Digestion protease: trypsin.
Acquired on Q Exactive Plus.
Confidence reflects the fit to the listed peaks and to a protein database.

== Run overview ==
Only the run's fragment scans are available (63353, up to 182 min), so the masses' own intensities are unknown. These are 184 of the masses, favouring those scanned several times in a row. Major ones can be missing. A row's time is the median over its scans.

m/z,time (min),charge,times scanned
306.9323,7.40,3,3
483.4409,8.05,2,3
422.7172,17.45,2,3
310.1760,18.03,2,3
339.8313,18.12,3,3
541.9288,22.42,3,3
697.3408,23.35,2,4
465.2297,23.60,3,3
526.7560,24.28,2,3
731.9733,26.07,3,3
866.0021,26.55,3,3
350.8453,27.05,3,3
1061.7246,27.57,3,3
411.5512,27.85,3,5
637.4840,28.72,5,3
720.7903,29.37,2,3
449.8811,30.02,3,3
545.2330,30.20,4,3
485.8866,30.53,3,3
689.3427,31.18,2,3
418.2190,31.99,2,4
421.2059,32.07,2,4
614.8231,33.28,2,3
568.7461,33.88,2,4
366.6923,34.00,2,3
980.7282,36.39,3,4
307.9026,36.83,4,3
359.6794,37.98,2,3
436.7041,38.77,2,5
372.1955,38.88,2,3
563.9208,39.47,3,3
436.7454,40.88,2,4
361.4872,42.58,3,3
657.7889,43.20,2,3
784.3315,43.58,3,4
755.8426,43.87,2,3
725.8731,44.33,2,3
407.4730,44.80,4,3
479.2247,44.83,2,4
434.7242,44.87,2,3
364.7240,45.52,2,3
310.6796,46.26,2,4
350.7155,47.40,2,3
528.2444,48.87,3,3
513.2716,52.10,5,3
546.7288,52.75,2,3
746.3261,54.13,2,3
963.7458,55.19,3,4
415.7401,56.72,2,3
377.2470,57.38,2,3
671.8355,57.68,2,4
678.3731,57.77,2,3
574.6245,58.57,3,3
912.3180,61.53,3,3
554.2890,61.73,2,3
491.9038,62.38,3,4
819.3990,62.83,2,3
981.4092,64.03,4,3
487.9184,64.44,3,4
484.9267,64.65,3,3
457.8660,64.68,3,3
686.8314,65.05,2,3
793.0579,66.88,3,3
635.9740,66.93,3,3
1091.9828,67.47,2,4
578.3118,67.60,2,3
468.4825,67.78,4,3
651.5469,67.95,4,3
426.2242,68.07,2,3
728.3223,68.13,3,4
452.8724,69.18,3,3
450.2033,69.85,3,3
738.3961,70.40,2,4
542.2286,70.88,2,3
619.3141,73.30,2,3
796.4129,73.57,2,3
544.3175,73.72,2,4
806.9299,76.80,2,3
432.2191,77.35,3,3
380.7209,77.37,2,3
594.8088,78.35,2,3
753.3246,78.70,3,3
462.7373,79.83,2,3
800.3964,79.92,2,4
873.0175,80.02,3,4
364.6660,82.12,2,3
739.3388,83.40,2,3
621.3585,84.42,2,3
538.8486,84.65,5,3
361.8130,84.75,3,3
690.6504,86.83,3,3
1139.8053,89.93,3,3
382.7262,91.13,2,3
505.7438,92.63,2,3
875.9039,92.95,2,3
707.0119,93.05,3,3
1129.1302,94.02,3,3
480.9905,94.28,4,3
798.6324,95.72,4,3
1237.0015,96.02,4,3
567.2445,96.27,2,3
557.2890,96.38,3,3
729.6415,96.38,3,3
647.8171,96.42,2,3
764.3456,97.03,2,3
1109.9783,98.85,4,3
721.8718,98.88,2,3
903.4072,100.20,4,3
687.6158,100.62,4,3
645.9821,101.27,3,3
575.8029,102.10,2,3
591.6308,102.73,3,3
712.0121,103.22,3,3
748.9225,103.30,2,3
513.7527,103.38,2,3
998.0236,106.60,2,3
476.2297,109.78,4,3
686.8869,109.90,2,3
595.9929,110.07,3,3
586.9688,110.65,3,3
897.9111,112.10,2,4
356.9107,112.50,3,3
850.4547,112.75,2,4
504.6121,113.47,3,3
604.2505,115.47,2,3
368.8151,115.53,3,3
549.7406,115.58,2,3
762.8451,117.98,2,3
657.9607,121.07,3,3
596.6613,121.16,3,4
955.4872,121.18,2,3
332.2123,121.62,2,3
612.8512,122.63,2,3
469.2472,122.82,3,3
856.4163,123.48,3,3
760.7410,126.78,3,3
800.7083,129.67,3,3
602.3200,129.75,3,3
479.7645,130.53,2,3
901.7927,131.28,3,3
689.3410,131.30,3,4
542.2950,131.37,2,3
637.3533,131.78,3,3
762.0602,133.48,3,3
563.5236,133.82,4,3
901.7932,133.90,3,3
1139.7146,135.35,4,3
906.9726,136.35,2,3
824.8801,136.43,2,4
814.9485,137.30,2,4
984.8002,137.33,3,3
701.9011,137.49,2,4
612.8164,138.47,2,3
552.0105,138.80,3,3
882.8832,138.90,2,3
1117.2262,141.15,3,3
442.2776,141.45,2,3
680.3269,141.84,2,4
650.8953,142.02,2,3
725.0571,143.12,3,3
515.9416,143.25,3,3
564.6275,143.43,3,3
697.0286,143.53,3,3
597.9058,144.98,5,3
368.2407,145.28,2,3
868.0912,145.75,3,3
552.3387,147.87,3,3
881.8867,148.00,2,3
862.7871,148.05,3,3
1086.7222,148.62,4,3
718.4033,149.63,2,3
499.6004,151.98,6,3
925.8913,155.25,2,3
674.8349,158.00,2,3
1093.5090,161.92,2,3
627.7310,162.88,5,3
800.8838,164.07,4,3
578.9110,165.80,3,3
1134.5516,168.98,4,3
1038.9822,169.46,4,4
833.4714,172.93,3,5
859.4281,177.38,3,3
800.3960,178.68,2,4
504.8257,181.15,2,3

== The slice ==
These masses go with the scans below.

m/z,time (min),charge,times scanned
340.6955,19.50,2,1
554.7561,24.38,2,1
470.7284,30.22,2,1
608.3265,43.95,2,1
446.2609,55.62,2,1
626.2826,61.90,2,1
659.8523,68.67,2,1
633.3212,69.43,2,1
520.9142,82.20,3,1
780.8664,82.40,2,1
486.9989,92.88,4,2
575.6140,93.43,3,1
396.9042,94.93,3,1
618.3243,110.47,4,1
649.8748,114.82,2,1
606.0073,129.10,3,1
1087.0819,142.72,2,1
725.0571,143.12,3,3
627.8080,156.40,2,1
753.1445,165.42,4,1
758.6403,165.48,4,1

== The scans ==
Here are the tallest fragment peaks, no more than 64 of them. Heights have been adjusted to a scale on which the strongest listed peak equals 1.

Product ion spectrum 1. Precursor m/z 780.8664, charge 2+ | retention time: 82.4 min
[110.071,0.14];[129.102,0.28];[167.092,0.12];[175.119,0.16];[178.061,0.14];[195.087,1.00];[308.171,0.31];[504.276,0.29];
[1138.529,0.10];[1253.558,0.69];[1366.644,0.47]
Fragment matches:
  110.071 immonium H
  167.092 a2
  175.119 y1
  195.087 b2
  308.171 b3
  504.276 y4
  1138.529 y9
  1253.558 y10
  1366.644 y11
Best match: GHIDNELYDSIER (fairly confident, 90%)

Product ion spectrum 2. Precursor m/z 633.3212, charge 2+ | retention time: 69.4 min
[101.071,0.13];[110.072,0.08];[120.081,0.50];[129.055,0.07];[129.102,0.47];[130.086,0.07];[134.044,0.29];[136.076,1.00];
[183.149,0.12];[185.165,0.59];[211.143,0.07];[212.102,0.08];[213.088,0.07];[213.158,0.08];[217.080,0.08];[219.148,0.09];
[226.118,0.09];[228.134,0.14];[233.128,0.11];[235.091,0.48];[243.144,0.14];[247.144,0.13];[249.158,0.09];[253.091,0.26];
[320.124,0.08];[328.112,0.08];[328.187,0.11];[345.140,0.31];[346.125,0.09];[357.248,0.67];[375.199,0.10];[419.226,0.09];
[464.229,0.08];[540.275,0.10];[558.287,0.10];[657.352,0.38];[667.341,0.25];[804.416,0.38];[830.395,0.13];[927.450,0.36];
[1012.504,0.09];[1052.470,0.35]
Fragment matches:
  101.071 immonium Q
  120.081 immonium F
  134.044 y1
  217.080 y2-H2O
  226.118 b2-NH3
  235.091 y2
  243.144 b2
  345.140 y3-H2O
  346.125 y3-NH3
  375.199 internal FVQ
  540.275 b5-H2O
  558.287 b5
  657.352 b6
  804.416 b7
Best match: NKESVVFVQTD (confident, 99%)

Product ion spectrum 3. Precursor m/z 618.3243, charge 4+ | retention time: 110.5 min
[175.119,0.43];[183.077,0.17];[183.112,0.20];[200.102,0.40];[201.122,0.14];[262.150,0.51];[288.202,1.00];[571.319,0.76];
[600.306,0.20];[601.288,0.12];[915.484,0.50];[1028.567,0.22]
Fragment matches:
  175.119 y1
  183.077 b2-NH3
  200.102 b2
  288.202 y2
  571.319 y5
  915.484 y8
  1028.567 y9
Best match: AQAQRPNC[Carbamidomethyl]TLGMLLDTKGPEIR selected as M+1 (fairly confident, 90%)

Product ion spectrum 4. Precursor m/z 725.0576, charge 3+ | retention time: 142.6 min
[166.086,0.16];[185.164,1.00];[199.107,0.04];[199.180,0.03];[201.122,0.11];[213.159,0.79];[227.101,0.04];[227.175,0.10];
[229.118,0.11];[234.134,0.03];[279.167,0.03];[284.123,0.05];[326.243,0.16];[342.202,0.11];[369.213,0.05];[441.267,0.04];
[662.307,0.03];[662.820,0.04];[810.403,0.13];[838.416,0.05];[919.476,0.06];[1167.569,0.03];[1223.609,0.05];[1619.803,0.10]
Fragment matches:
  166.086 y1
  185.164 a2
  199.107 internal EP-CO
  199.180 internal LI-CO
  201.122 internal SL
  213.159 b2
  227.101 internal EP
  227.175 internal LI
  229.118 internal VE
  279.167 y2
  284.123 internal PEG
  326.243 b3
  342.202 internal IVE
  810.403 y14 2+
  838.416 y7
  1223.609 y10
  1619.803 y14
Best match: VLIVEPEGIKQEHTFSSLF (fairly confident, 90%)

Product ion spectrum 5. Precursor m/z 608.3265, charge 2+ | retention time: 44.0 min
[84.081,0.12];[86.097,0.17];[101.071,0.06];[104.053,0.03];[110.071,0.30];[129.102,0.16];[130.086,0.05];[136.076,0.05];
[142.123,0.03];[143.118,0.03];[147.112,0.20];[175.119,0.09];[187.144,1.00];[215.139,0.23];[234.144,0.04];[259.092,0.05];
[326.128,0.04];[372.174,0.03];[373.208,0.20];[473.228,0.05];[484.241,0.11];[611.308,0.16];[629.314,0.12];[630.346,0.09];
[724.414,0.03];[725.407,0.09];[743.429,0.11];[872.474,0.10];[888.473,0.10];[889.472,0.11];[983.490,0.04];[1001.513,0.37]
Fragment matches:
  84.081 immonium K-NH3
  86.097 immonium L/I
  129.102 y1-H2O
  130.086 y1-NH3
  147.112 y1
  187.144 a2
  215.139 b2
  259.092 internal EE
  372.174 internal IEE
  373.208 y3
  473.228 b4
  484.241 y4-H2O
  630.346 y5
  743.429 y6
  872.474 y7
  1001.513 y8
Best match: TIEELKEPEK (confident, 99%)

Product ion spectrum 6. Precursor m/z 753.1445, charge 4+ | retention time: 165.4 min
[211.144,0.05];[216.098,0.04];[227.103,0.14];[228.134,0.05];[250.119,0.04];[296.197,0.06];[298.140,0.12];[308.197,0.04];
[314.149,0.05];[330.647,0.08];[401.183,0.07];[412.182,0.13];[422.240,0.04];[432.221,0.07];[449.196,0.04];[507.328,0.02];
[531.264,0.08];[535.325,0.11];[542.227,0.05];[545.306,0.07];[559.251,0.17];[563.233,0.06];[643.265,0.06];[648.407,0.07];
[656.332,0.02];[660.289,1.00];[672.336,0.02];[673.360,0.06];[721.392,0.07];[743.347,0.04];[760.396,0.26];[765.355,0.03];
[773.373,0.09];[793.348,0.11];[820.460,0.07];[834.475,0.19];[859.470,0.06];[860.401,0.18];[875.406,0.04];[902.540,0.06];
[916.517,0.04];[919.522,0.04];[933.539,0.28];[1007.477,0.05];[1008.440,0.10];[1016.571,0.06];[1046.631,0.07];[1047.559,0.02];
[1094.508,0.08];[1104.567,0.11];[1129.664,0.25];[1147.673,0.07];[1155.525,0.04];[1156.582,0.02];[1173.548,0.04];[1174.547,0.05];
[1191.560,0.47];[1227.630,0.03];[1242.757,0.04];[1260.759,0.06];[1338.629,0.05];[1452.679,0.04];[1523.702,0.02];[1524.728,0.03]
Fragment matches:
  211.144 b2
  227.103 internal PE
  228.134 internal LN
  298.140 internal PEA
  308.197 b3
  330.647 y5 2+
  412.182 internal PEAN
  422.240 internal PPLN
  449.196 y3
  507.328 a5
  535.325 b5
  559.251 internal PEANF
  563.233 y4
  643.265 y5-NH3
  648.407 b6
  660.289 y5
  773.373 y6
  834.475 b8
  860.401 y7
  875.406 y15 2+
  916.517 b9-NH3
  933.539 b9
  1007.477 y8
  1046.631 b10
  1094.508 y9
  1129.664 b11-H2O
  1147.673 b11
  1173.548 y10-H2O
  1174.547 y10-H2O 13C
  1191.560 y10
  1242.757 b12-H2O
  1260.759 b12
  1338.629 y11
  1452.679 y12
  1523.702 y13
Best match: LPPLNIGEVLTLPEANFPSFSLPNC[Carbamidomethyl]NR (confident, 99%)

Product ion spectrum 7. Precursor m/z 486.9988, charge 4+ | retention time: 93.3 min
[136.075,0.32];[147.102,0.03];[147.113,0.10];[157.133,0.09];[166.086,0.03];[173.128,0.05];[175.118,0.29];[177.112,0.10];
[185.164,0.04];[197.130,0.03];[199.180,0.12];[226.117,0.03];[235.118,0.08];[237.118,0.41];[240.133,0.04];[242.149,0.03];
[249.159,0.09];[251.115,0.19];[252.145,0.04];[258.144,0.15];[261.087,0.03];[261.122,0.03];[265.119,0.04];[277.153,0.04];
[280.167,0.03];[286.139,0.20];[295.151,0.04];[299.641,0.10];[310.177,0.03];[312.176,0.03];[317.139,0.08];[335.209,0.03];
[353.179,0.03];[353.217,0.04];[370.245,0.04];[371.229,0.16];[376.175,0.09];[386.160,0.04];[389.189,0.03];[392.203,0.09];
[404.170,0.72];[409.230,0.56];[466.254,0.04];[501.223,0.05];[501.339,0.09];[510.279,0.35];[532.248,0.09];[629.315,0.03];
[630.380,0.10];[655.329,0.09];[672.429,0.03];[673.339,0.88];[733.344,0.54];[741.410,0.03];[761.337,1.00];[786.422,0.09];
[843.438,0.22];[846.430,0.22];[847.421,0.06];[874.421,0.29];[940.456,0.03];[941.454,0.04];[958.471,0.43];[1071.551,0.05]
Fragment matches:
  136.075 immonium Y
  175.118 y1
  235.118 internal PH
  249.159 internal YI-CO
  251.115 b4 2+
  261.122 internal PY
  265.119 internal YT
  277.153 internal YI
  286.139 internal LN[Deamidated]G
  295.151 y2-NH3
  299.641 b5 2+
  312.176 y2
  317.139 b2
  376.175 a3
  386.160 b3-H2O
  392.203 y3-NH3
  404.170 b3
  409.230 y3
  501.223 b4
  510.279 y4
  655.329 y5-H2O
  673.339 y5
  733.344 a6
  761.337 b6
  786.422 y6
  843.438 y7
  846.430 a7
  874.421 b7
  940.456 y8-H2O
  958.471 y8
  1071.551 y9
Best match: RC[Carbamidomethyl]SPPYILN[Deamidated]GIYTPHR (fairly confident, 90%)

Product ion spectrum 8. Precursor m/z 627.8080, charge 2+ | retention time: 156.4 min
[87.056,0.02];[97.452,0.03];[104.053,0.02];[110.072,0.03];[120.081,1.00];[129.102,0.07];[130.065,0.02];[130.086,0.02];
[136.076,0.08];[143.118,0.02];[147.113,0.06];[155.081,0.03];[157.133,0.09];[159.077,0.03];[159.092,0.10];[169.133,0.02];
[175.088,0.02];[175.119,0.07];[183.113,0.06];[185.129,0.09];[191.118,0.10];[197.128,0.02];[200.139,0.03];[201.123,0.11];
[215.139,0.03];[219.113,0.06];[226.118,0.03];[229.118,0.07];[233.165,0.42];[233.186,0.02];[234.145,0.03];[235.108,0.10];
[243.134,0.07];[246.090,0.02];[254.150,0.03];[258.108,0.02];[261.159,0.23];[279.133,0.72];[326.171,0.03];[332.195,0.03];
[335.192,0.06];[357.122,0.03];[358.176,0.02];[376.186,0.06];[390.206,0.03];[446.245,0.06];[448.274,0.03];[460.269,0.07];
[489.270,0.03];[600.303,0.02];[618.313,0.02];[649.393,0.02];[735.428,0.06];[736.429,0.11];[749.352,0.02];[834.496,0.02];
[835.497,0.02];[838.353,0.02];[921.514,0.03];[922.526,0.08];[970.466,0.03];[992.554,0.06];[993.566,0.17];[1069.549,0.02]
Fragment matches:
  87.056 immonium N
  104.053 immonium M
  120.081 immonium F
  136.076 immonium Y
  201.123 a2
  215.139 internal LE-CO
  229.118 b2
  233.165 internal FL-CO
  243.134 internal LE
  246.090 internal MN
  261.159 internal FL
  279.133 y2
  358.176 b3-H2O
  376.186 b3
  489.270 b4
  600.303 b5-H2O
  618.313 b5
  749.352 b6
Best match: EVFLEMNIPY (confident, 99%)

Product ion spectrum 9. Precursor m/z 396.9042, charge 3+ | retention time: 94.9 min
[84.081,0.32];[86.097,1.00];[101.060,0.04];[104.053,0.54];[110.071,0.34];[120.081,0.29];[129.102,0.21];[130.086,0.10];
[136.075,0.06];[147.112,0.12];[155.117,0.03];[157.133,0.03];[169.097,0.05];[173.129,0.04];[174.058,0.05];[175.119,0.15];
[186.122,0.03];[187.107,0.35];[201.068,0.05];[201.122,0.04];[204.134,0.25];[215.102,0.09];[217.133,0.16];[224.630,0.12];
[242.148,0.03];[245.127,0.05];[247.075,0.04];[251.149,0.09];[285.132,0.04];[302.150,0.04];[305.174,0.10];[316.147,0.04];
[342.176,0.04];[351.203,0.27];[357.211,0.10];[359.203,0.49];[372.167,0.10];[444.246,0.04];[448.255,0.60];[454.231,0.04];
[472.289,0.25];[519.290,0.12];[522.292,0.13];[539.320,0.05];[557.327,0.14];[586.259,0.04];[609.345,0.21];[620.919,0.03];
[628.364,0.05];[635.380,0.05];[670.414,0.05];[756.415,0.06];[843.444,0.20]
Fragment matches:
  84.081 immonium K-NH3
  86.097 immonium L/I
  120.081 immonium F
  129.102 y1-H2O
  130.086 y1-NH3
  147.112 y1
  169.097 internal AP
  173.129 internal LS-CO
  186.122 y2-H2O
  187.107 y2-NH3
  201.122 internal LS
  204.134 y2
  217.133 internal PF-CO
  224.630 y4 2+
  245.127 internal PF
  302.150 internal PFG
  316.147 internal DLS
  351.203 y3
  357.211 b3
  444.246 internal KDLS
  448.255 y4
  519.290 y5
  539.320 b5-H2O
  557.327 b5
  670.414 b6
Best match: IKDLSLAPFGK (confident, 99%)

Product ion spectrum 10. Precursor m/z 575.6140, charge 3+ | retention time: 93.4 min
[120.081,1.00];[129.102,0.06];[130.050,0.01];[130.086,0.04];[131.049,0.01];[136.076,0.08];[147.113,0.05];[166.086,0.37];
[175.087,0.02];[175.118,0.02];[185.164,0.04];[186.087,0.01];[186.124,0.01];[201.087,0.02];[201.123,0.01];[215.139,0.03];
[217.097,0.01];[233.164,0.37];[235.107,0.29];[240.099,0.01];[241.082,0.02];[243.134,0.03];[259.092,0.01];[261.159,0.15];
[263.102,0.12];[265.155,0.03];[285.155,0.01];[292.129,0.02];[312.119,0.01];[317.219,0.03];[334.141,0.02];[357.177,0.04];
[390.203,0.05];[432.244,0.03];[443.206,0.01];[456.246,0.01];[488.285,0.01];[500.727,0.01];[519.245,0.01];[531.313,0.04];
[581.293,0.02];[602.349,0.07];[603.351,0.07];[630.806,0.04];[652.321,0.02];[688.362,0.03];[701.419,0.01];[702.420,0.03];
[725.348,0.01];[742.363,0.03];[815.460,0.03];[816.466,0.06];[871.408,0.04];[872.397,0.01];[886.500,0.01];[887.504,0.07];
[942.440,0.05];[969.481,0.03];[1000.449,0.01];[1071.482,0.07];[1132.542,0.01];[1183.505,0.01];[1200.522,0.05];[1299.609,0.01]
Fragment matches:
  120.081 immonium F
  136.076 immonium Y
  166.086 y1
  201.087 internal EA
  215.139 internal LE-CO
  233.164 a2
  241.082 internal EE-H2O
  243.134 internal LE
  259.092 internal EE
  261.159 b2
  265.155 y2
  292.129 internal YQ
  390.203 b3
  519.245 b4
  630.806 b10 2+
  969.481 b8
  1132.542 b9
Best match: FLEEAKNHYQAEVF (confident, 99%)

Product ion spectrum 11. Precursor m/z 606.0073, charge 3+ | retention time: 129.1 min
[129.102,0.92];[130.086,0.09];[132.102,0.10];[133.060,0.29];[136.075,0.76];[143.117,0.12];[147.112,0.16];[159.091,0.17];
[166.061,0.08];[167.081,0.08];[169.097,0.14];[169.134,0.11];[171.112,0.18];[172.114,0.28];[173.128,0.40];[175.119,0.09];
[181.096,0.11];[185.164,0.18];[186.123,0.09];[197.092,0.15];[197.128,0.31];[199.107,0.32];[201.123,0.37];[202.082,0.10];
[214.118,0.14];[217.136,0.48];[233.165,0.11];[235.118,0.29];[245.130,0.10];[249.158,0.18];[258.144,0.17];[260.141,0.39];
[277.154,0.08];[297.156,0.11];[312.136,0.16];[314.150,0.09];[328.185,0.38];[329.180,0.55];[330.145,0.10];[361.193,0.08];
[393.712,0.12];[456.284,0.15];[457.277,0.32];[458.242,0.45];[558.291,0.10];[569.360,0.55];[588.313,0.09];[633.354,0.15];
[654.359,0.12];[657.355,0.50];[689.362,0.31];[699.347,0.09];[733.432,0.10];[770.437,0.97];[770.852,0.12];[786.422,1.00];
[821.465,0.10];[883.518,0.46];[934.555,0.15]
Fragment matches:
  133.060 y1
  202.082 b2
  214.118 y2-H2O
  297.156 b3-H2O
  312.136 internal PTM-H2O
  328.185 internal DVI
  329.180 y3
  330.145 internal PTM
  393.712 y7 2+
  457.277 y4
  458.242 y8-H2O 2+
  558.291 b5
  588.313 y5
  654.359 internal PTMKPV
  657.355 b6
  689.362 y6
  770.437 b7
  786.422 y7
  883.518 b8
Best match: NSIKDVILFPTMKPVN (confident, 99%)

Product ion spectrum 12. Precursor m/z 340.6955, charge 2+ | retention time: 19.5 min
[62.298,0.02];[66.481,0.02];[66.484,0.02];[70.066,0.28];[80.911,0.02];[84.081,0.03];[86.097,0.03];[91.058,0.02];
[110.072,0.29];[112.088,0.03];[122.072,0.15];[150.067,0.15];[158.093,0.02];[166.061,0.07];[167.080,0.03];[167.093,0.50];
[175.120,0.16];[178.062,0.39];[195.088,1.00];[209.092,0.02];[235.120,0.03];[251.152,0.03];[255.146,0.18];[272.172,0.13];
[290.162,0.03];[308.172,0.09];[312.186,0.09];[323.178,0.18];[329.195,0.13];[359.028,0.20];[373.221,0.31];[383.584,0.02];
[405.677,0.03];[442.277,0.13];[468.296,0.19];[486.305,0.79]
Fragment matches: none made
Best match: no peptide assigned

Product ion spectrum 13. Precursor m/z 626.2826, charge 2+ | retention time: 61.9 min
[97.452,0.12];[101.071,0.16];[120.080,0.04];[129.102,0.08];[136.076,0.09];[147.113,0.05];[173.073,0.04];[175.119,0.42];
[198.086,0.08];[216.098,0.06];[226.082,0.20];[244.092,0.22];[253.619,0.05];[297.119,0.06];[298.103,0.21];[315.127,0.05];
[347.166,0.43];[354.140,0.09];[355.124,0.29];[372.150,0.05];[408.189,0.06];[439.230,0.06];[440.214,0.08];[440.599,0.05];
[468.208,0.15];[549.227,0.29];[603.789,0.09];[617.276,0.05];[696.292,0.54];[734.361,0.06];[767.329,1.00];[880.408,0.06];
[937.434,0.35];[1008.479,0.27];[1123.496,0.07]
Fragment matches:
  101.071 a1
  120.080 immonium F
  175.119 y1
  216.098 a2
  226.082 b2-H2O
  244.092 b2
  297.119 b3-H2O
  298.103 b3-NH3
  315.127 b3
  347.166 y3
  354.140 b4-H2O
  355.124 b4-NH3
  372.150 b4
  468.208 b5-NH3
  549.227 y5
  617.276 parent-H2O 2+
  696.292 y6
  767.329 y7
  880.408 y8
  937.434 y9
  1008.479 y10
  1123.496 y11
Best match: QDAGLAFSDGDR (confident, 99%)

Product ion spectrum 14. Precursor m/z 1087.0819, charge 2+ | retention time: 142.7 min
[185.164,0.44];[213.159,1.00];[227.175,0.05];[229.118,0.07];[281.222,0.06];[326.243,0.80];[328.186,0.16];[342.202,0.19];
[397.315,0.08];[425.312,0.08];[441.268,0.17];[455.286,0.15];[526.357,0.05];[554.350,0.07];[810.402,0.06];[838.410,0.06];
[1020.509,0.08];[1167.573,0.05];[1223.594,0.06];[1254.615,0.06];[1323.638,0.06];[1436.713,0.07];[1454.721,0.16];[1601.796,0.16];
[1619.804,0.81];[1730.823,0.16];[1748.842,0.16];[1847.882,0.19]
The same neutral mass as scan 4, in a different charge state and at about the same time. Shared peaks include scan 4's b2, b3, y7, y10, y14 and y14 2+.
Fragment matches:
  185.164 a2
  213.159 b2
  227.175 internal LI
  229.118 internal VE
  326.243 b3
  342.202 internal IVE
  397.315 a4
  425.312 b4
  455.286 internal LIVE
  526.357 a5
  554.350 b5
  810.402 y14 2+
  838.410 y7
  1223.594 y10
  1601.796 y14-H2O
  1619.804 y14
  1730.823 y15-H2O
  1748.842 y15
  1847.882 y16
Best match: VLIVEPEGIKQEHTFSSLF (fairly confident, 90%)

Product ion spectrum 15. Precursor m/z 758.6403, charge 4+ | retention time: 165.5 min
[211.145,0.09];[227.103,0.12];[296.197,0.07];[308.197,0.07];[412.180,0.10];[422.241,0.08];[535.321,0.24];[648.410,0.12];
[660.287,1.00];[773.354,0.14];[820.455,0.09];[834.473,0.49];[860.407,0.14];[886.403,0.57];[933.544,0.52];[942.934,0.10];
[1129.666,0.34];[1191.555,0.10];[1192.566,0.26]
Fragment matches:
  211.145 b2
  308.197 b3
  422.241 internal PPLN
  535.321 b5
  648.410 b6
  660.287 y5
  834.473 b8
  860.407 y7
  886.403 y15 2+
  933.544 b9
  942.934 y16 2+
  1129.666 b11-H2O
  1191.555 y10
  1192.566 y21 2+
Best match: LPPLNIGEVLTLPEANFPSFSLPNC[Carbamidomethyl]NR with a sodium ion in place of a proton (+21.982 Da) (unlocalised) (tentative, 40%)

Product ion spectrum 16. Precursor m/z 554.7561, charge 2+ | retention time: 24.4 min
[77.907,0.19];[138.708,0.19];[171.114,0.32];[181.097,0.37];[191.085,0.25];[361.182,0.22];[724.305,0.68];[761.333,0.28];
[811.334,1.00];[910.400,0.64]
Fragment matches:
  171.114 a2
  181.097 b2-H2O
  724.305 y7
  811.334 y8
  910.400 y9
Best match: PTVSASGC[Carbamidomethyl]SSR (fairly confident, 90%)

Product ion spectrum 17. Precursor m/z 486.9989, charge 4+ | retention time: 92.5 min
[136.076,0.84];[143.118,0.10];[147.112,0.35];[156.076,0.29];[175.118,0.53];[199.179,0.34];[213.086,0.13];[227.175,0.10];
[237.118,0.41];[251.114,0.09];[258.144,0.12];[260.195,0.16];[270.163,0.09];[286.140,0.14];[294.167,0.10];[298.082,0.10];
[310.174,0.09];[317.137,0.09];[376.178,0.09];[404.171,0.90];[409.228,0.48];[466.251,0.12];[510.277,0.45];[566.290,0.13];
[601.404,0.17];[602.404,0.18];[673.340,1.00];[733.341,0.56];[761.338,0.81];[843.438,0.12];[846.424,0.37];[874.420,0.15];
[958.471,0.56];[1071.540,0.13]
Same precursor as scan 7. Recurring here: that scan's b6, b7, y1, y3, y4, y5, y7 and y8.
Fragment matches:
  136.076 immonium Y
  175.118 y1
  199.179 internal IL-CO
  227.175 internal IL
  251.114 b4 2+
  286.140 internal LN[Deamidated]G
  294.167 y2-H2O
  317.137 b2
  376.178 a3
  404.171 b3
  409.228 y3
  510.277 y4
  673.340 y5
  733.341 a6
  761.338 b6
  843.438 y7
  846.424 a7
  874.420 b7
  958.471 y8
Best match: RC[Carbamidomethyl]SPPYILN[Deamidated]GIYTPHR (fairly confident, 90%)

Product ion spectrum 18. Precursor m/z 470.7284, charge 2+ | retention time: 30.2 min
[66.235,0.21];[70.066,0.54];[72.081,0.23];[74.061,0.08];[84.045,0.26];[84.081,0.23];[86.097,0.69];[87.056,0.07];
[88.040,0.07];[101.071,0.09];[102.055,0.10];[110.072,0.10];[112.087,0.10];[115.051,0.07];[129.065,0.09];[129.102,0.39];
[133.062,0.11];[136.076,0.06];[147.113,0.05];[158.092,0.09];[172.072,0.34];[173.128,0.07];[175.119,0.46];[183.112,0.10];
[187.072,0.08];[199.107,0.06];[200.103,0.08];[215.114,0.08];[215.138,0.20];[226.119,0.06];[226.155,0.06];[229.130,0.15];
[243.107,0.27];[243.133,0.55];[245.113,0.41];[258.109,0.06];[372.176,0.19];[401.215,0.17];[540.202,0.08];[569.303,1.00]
Fragment matches:
  70.066 immonium P
  84.045 immonium E-H2O
  87.056 a1
  102.055 immonium E
  112.087 immonium R-NH3
  115.051 b1
  158.092 y1-NH3
  172.072 b2
  175.119 y1
  215.114 a3
  243.107 b3
  258.109 internal GAE
  401.215 y3
  569.303 y5
Best match: [Carbamyl]-AGAEPAPER (leaning, 80%)

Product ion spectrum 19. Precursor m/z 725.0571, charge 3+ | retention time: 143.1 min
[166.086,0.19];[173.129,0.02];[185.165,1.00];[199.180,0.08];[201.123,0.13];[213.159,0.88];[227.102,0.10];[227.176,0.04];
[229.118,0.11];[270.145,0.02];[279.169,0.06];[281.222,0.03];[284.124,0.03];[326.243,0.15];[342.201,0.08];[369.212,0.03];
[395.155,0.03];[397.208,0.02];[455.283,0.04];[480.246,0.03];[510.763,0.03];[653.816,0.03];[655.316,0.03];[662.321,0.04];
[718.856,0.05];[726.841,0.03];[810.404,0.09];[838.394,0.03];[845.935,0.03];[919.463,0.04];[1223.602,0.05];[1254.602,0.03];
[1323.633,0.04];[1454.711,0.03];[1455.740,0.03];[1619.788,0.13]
The same neutral mass as scan 14, in a different charge state and at about the same time. Recurring here: scan 14's b2, b3, y10, y14 and y14 2+.
Fragment matches:
  166.086 y1
  173.129 internal SL-CO
  185.165 a2
  199.180 internal LI-CO
  201.123 internal SL
  213.159 b2
  227.102 internal EP
  227.176 internal LI
  229.118 internal VE
  279.169 y2
  284.124 internal PEG
  326.243 b3
  342.201 internal IVE
  397.208 internal PEGI
  455.283 internal LIVE
  810.404 y14 2+
  1223.602 y10
  1619.788 y14
Best match: VLIVEPEGIKQEHTFSSLF (fairly confident, 90%)

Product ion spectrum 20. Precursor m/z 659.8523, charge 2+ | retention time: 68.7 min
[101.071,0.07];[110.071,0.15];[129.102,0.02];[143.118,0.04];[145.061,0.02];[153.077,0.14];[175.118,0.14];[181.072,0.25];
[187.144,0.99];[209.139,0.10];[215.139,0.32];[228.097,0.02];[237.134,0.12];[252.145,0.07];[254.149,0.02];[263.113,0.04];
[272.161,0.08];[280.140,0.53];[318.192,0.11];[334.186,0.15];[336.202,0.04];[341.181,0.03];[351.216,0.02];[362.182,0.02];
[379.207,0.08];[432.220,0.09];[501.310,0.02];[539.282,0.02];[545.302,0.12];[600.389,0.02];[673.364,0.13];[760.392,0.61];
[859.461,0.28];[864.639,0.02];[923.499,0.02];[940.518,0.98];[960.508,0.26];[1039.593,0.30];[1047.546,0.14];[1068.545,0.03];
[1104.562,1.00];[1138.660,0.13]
Fragment matches:
  101.071 immonium Q
  145.061 internal GS
  175.118 y1
  187.144 a2
  215.139 b2
  254.149 b3-H2O
  272.161 b3
  341.181 b4-H2O
  432.220 y3
  545.302 y4
  673.364 y5
  760.392 y6
  859.461 y7
  960.508 y8
  1047.546 y9
  1104.562 y10
Best match: TLGSTVSQLQER (confident, 99%)

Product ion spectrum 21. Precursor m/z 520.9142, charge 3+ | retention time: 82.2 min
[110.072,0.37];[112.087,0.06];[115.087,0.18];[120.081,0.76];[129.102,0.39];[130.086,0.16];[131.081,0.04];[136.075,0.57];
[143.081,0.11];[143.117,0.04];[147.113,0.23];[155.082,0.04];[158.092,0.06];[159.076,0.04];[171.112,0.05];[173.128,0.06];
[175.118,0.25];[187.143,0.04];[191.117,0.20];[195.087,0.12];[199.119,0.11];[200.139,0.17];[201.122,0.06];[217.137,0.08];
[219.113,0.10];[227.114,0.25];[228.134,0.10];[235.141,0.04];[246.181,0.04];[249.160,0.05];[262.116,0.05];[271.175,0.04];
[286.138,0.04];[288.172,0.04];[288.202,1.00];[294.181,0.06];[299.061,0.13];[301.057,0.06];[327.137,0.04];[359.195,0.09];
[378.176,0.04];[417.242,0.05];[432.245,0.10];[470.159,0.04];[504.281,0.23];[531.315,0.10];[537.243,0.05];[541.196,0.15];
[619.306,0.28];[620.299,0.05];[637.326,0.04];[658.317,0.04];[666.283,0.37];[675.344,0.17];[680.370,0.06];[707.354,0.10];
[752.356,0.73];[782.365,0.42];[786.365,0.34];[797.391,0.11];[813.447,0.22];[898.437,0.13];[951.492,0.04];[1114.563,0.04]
The same neutral mass as scan 1, in a different charge state and at about the same time. The peaks in common include that scan's b2, y1 and y4.
Fragment matches:
  110.072 immonium H
  112.087 immonium R-NH3
  136.075 immonium Y
  158.092 y1-NH3
  175.118 y1
  195.087 b2
  417.242 y3
  504.281 y4
  537.243 b5
  619.306 y5
  666.283 b6
  752.356 y12 2+
  782.365 y6
Best match: GHIDNELYDSIER (fairly confident, 95%)

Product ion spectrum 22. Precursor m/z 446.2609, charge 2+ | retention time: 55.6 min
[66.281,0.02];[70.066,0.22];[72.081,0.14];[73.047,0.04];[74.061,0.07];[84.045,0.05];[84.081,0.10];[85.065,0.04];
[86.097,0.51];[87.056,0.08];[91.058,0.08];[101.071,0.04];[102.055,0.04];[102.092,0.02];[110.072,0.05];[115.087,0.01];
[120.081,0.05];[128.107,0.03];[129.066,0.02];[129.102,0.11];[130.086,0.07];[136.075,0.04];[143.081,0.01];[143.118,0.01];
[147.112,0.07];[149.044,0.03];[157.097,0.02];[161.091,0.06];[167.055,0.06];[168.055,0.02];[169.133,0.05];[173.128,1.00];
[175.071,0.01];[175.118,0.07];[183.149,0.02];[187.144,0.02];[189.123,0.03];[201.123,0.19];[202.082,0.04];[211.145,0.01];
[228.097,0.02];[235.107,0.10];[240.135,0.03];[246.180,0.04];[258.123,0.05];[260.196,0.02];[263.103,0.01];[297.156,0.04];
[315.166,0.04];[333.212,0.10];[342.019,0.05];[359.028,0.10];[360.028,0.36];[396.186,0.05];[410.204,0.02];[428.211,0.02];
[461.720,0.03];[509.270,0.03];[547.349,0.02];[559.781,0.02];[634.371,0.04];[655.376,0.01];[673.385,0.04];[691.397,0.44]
Fragment matches:
  72.081 immonium V
  74.061 immonium T
  84.081 immonium K-NH3
  86.097 immonium L/I
  129.102 y1-H2O
  130.086 y1-NH3
  147.112 y1
  173.128 a2
  201.123 b2
  240.135 b3-H2O
  246.180 y2
  333.212 y3
  428.211 b5-H2O
  634.371 y6
  673.385 y7-H2O
  691.397 y7
Best match: SLGSTISVK (confident, 99%)

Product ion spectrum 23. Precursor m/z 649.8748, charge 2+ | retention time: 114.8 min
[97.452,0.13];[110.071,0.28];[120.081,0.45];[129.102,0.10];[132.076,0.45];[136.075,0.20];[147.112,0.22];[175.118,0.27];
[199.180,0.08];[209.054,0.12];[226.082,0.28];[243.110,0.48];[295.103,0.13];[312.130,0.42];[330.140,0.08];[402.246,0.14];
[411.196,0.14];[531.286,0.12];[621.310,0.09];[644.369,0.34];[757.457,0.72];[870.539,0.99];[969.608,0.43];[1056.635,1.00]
Fragment matches:
  175.118 y1
  226.082 b2-NH3
  243.110 b2
  312.130 b3-H2O
  330.140 b3
  402.246 y3
  411.196 b4-H2O
  531.286 y4
  644.369 y5
  757.457 y6
  870.539 y7
  969.608 y8
  1056.635 y9
Best match: NQSVILLENLR (confident, 99%)

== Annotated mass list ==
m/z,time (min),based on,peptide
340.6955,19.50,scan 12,not assigned
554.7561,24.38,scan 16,PTVSASGC[Carbamidomethyl]SSR
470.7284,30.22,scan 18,[Carbamyl]-AGAEPAPER (uncertain)
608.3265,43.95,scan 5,TIEELKEPEK
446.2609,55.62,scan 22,SLGSTISVK
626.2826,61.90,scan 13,QDAGLAFSDGDR
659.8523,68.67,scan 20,TLGSTVSQLQER
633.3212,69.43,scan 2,NKESVVFVQTD
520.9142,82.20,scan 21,GHIDNELYDSIER
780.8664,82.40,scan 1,GHIDNELYDSIER
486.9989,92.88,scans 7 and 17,RC[Carbamidomethyl]SPPYILN[Deamidated]GIYTPHR
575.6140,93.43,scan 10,FLEEAKNHYQAEVF
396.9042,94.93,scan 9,IKDLSLAPFGK
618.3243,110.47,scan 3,AQAQRPNC[Carbamidomethyl]TLGMLLDTKGPEIR selected as M+1
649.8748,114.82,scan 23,NQSVILLENLR
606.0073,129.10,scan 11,NSIKDVILFPTMKPVN
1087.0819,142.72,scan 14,VLIVEPEGIKQEHTFSSLF
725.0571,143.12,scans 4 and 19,VLIVEPEGIKQEHTFSSLF
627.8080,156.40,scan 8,EVFLEMNIPY
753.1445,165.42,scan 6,LPPLNIGEVLTLPEANFPSFSLPNC[Carbamidomethyl]NR
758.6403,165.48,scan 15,"LPPLNIGEVLTLPEANFPSFSLPNC[Carbamidomethyl]NR, carrying a sodium ion in place of a proton (+21.982 Da) at an undetermined site (only a guess)"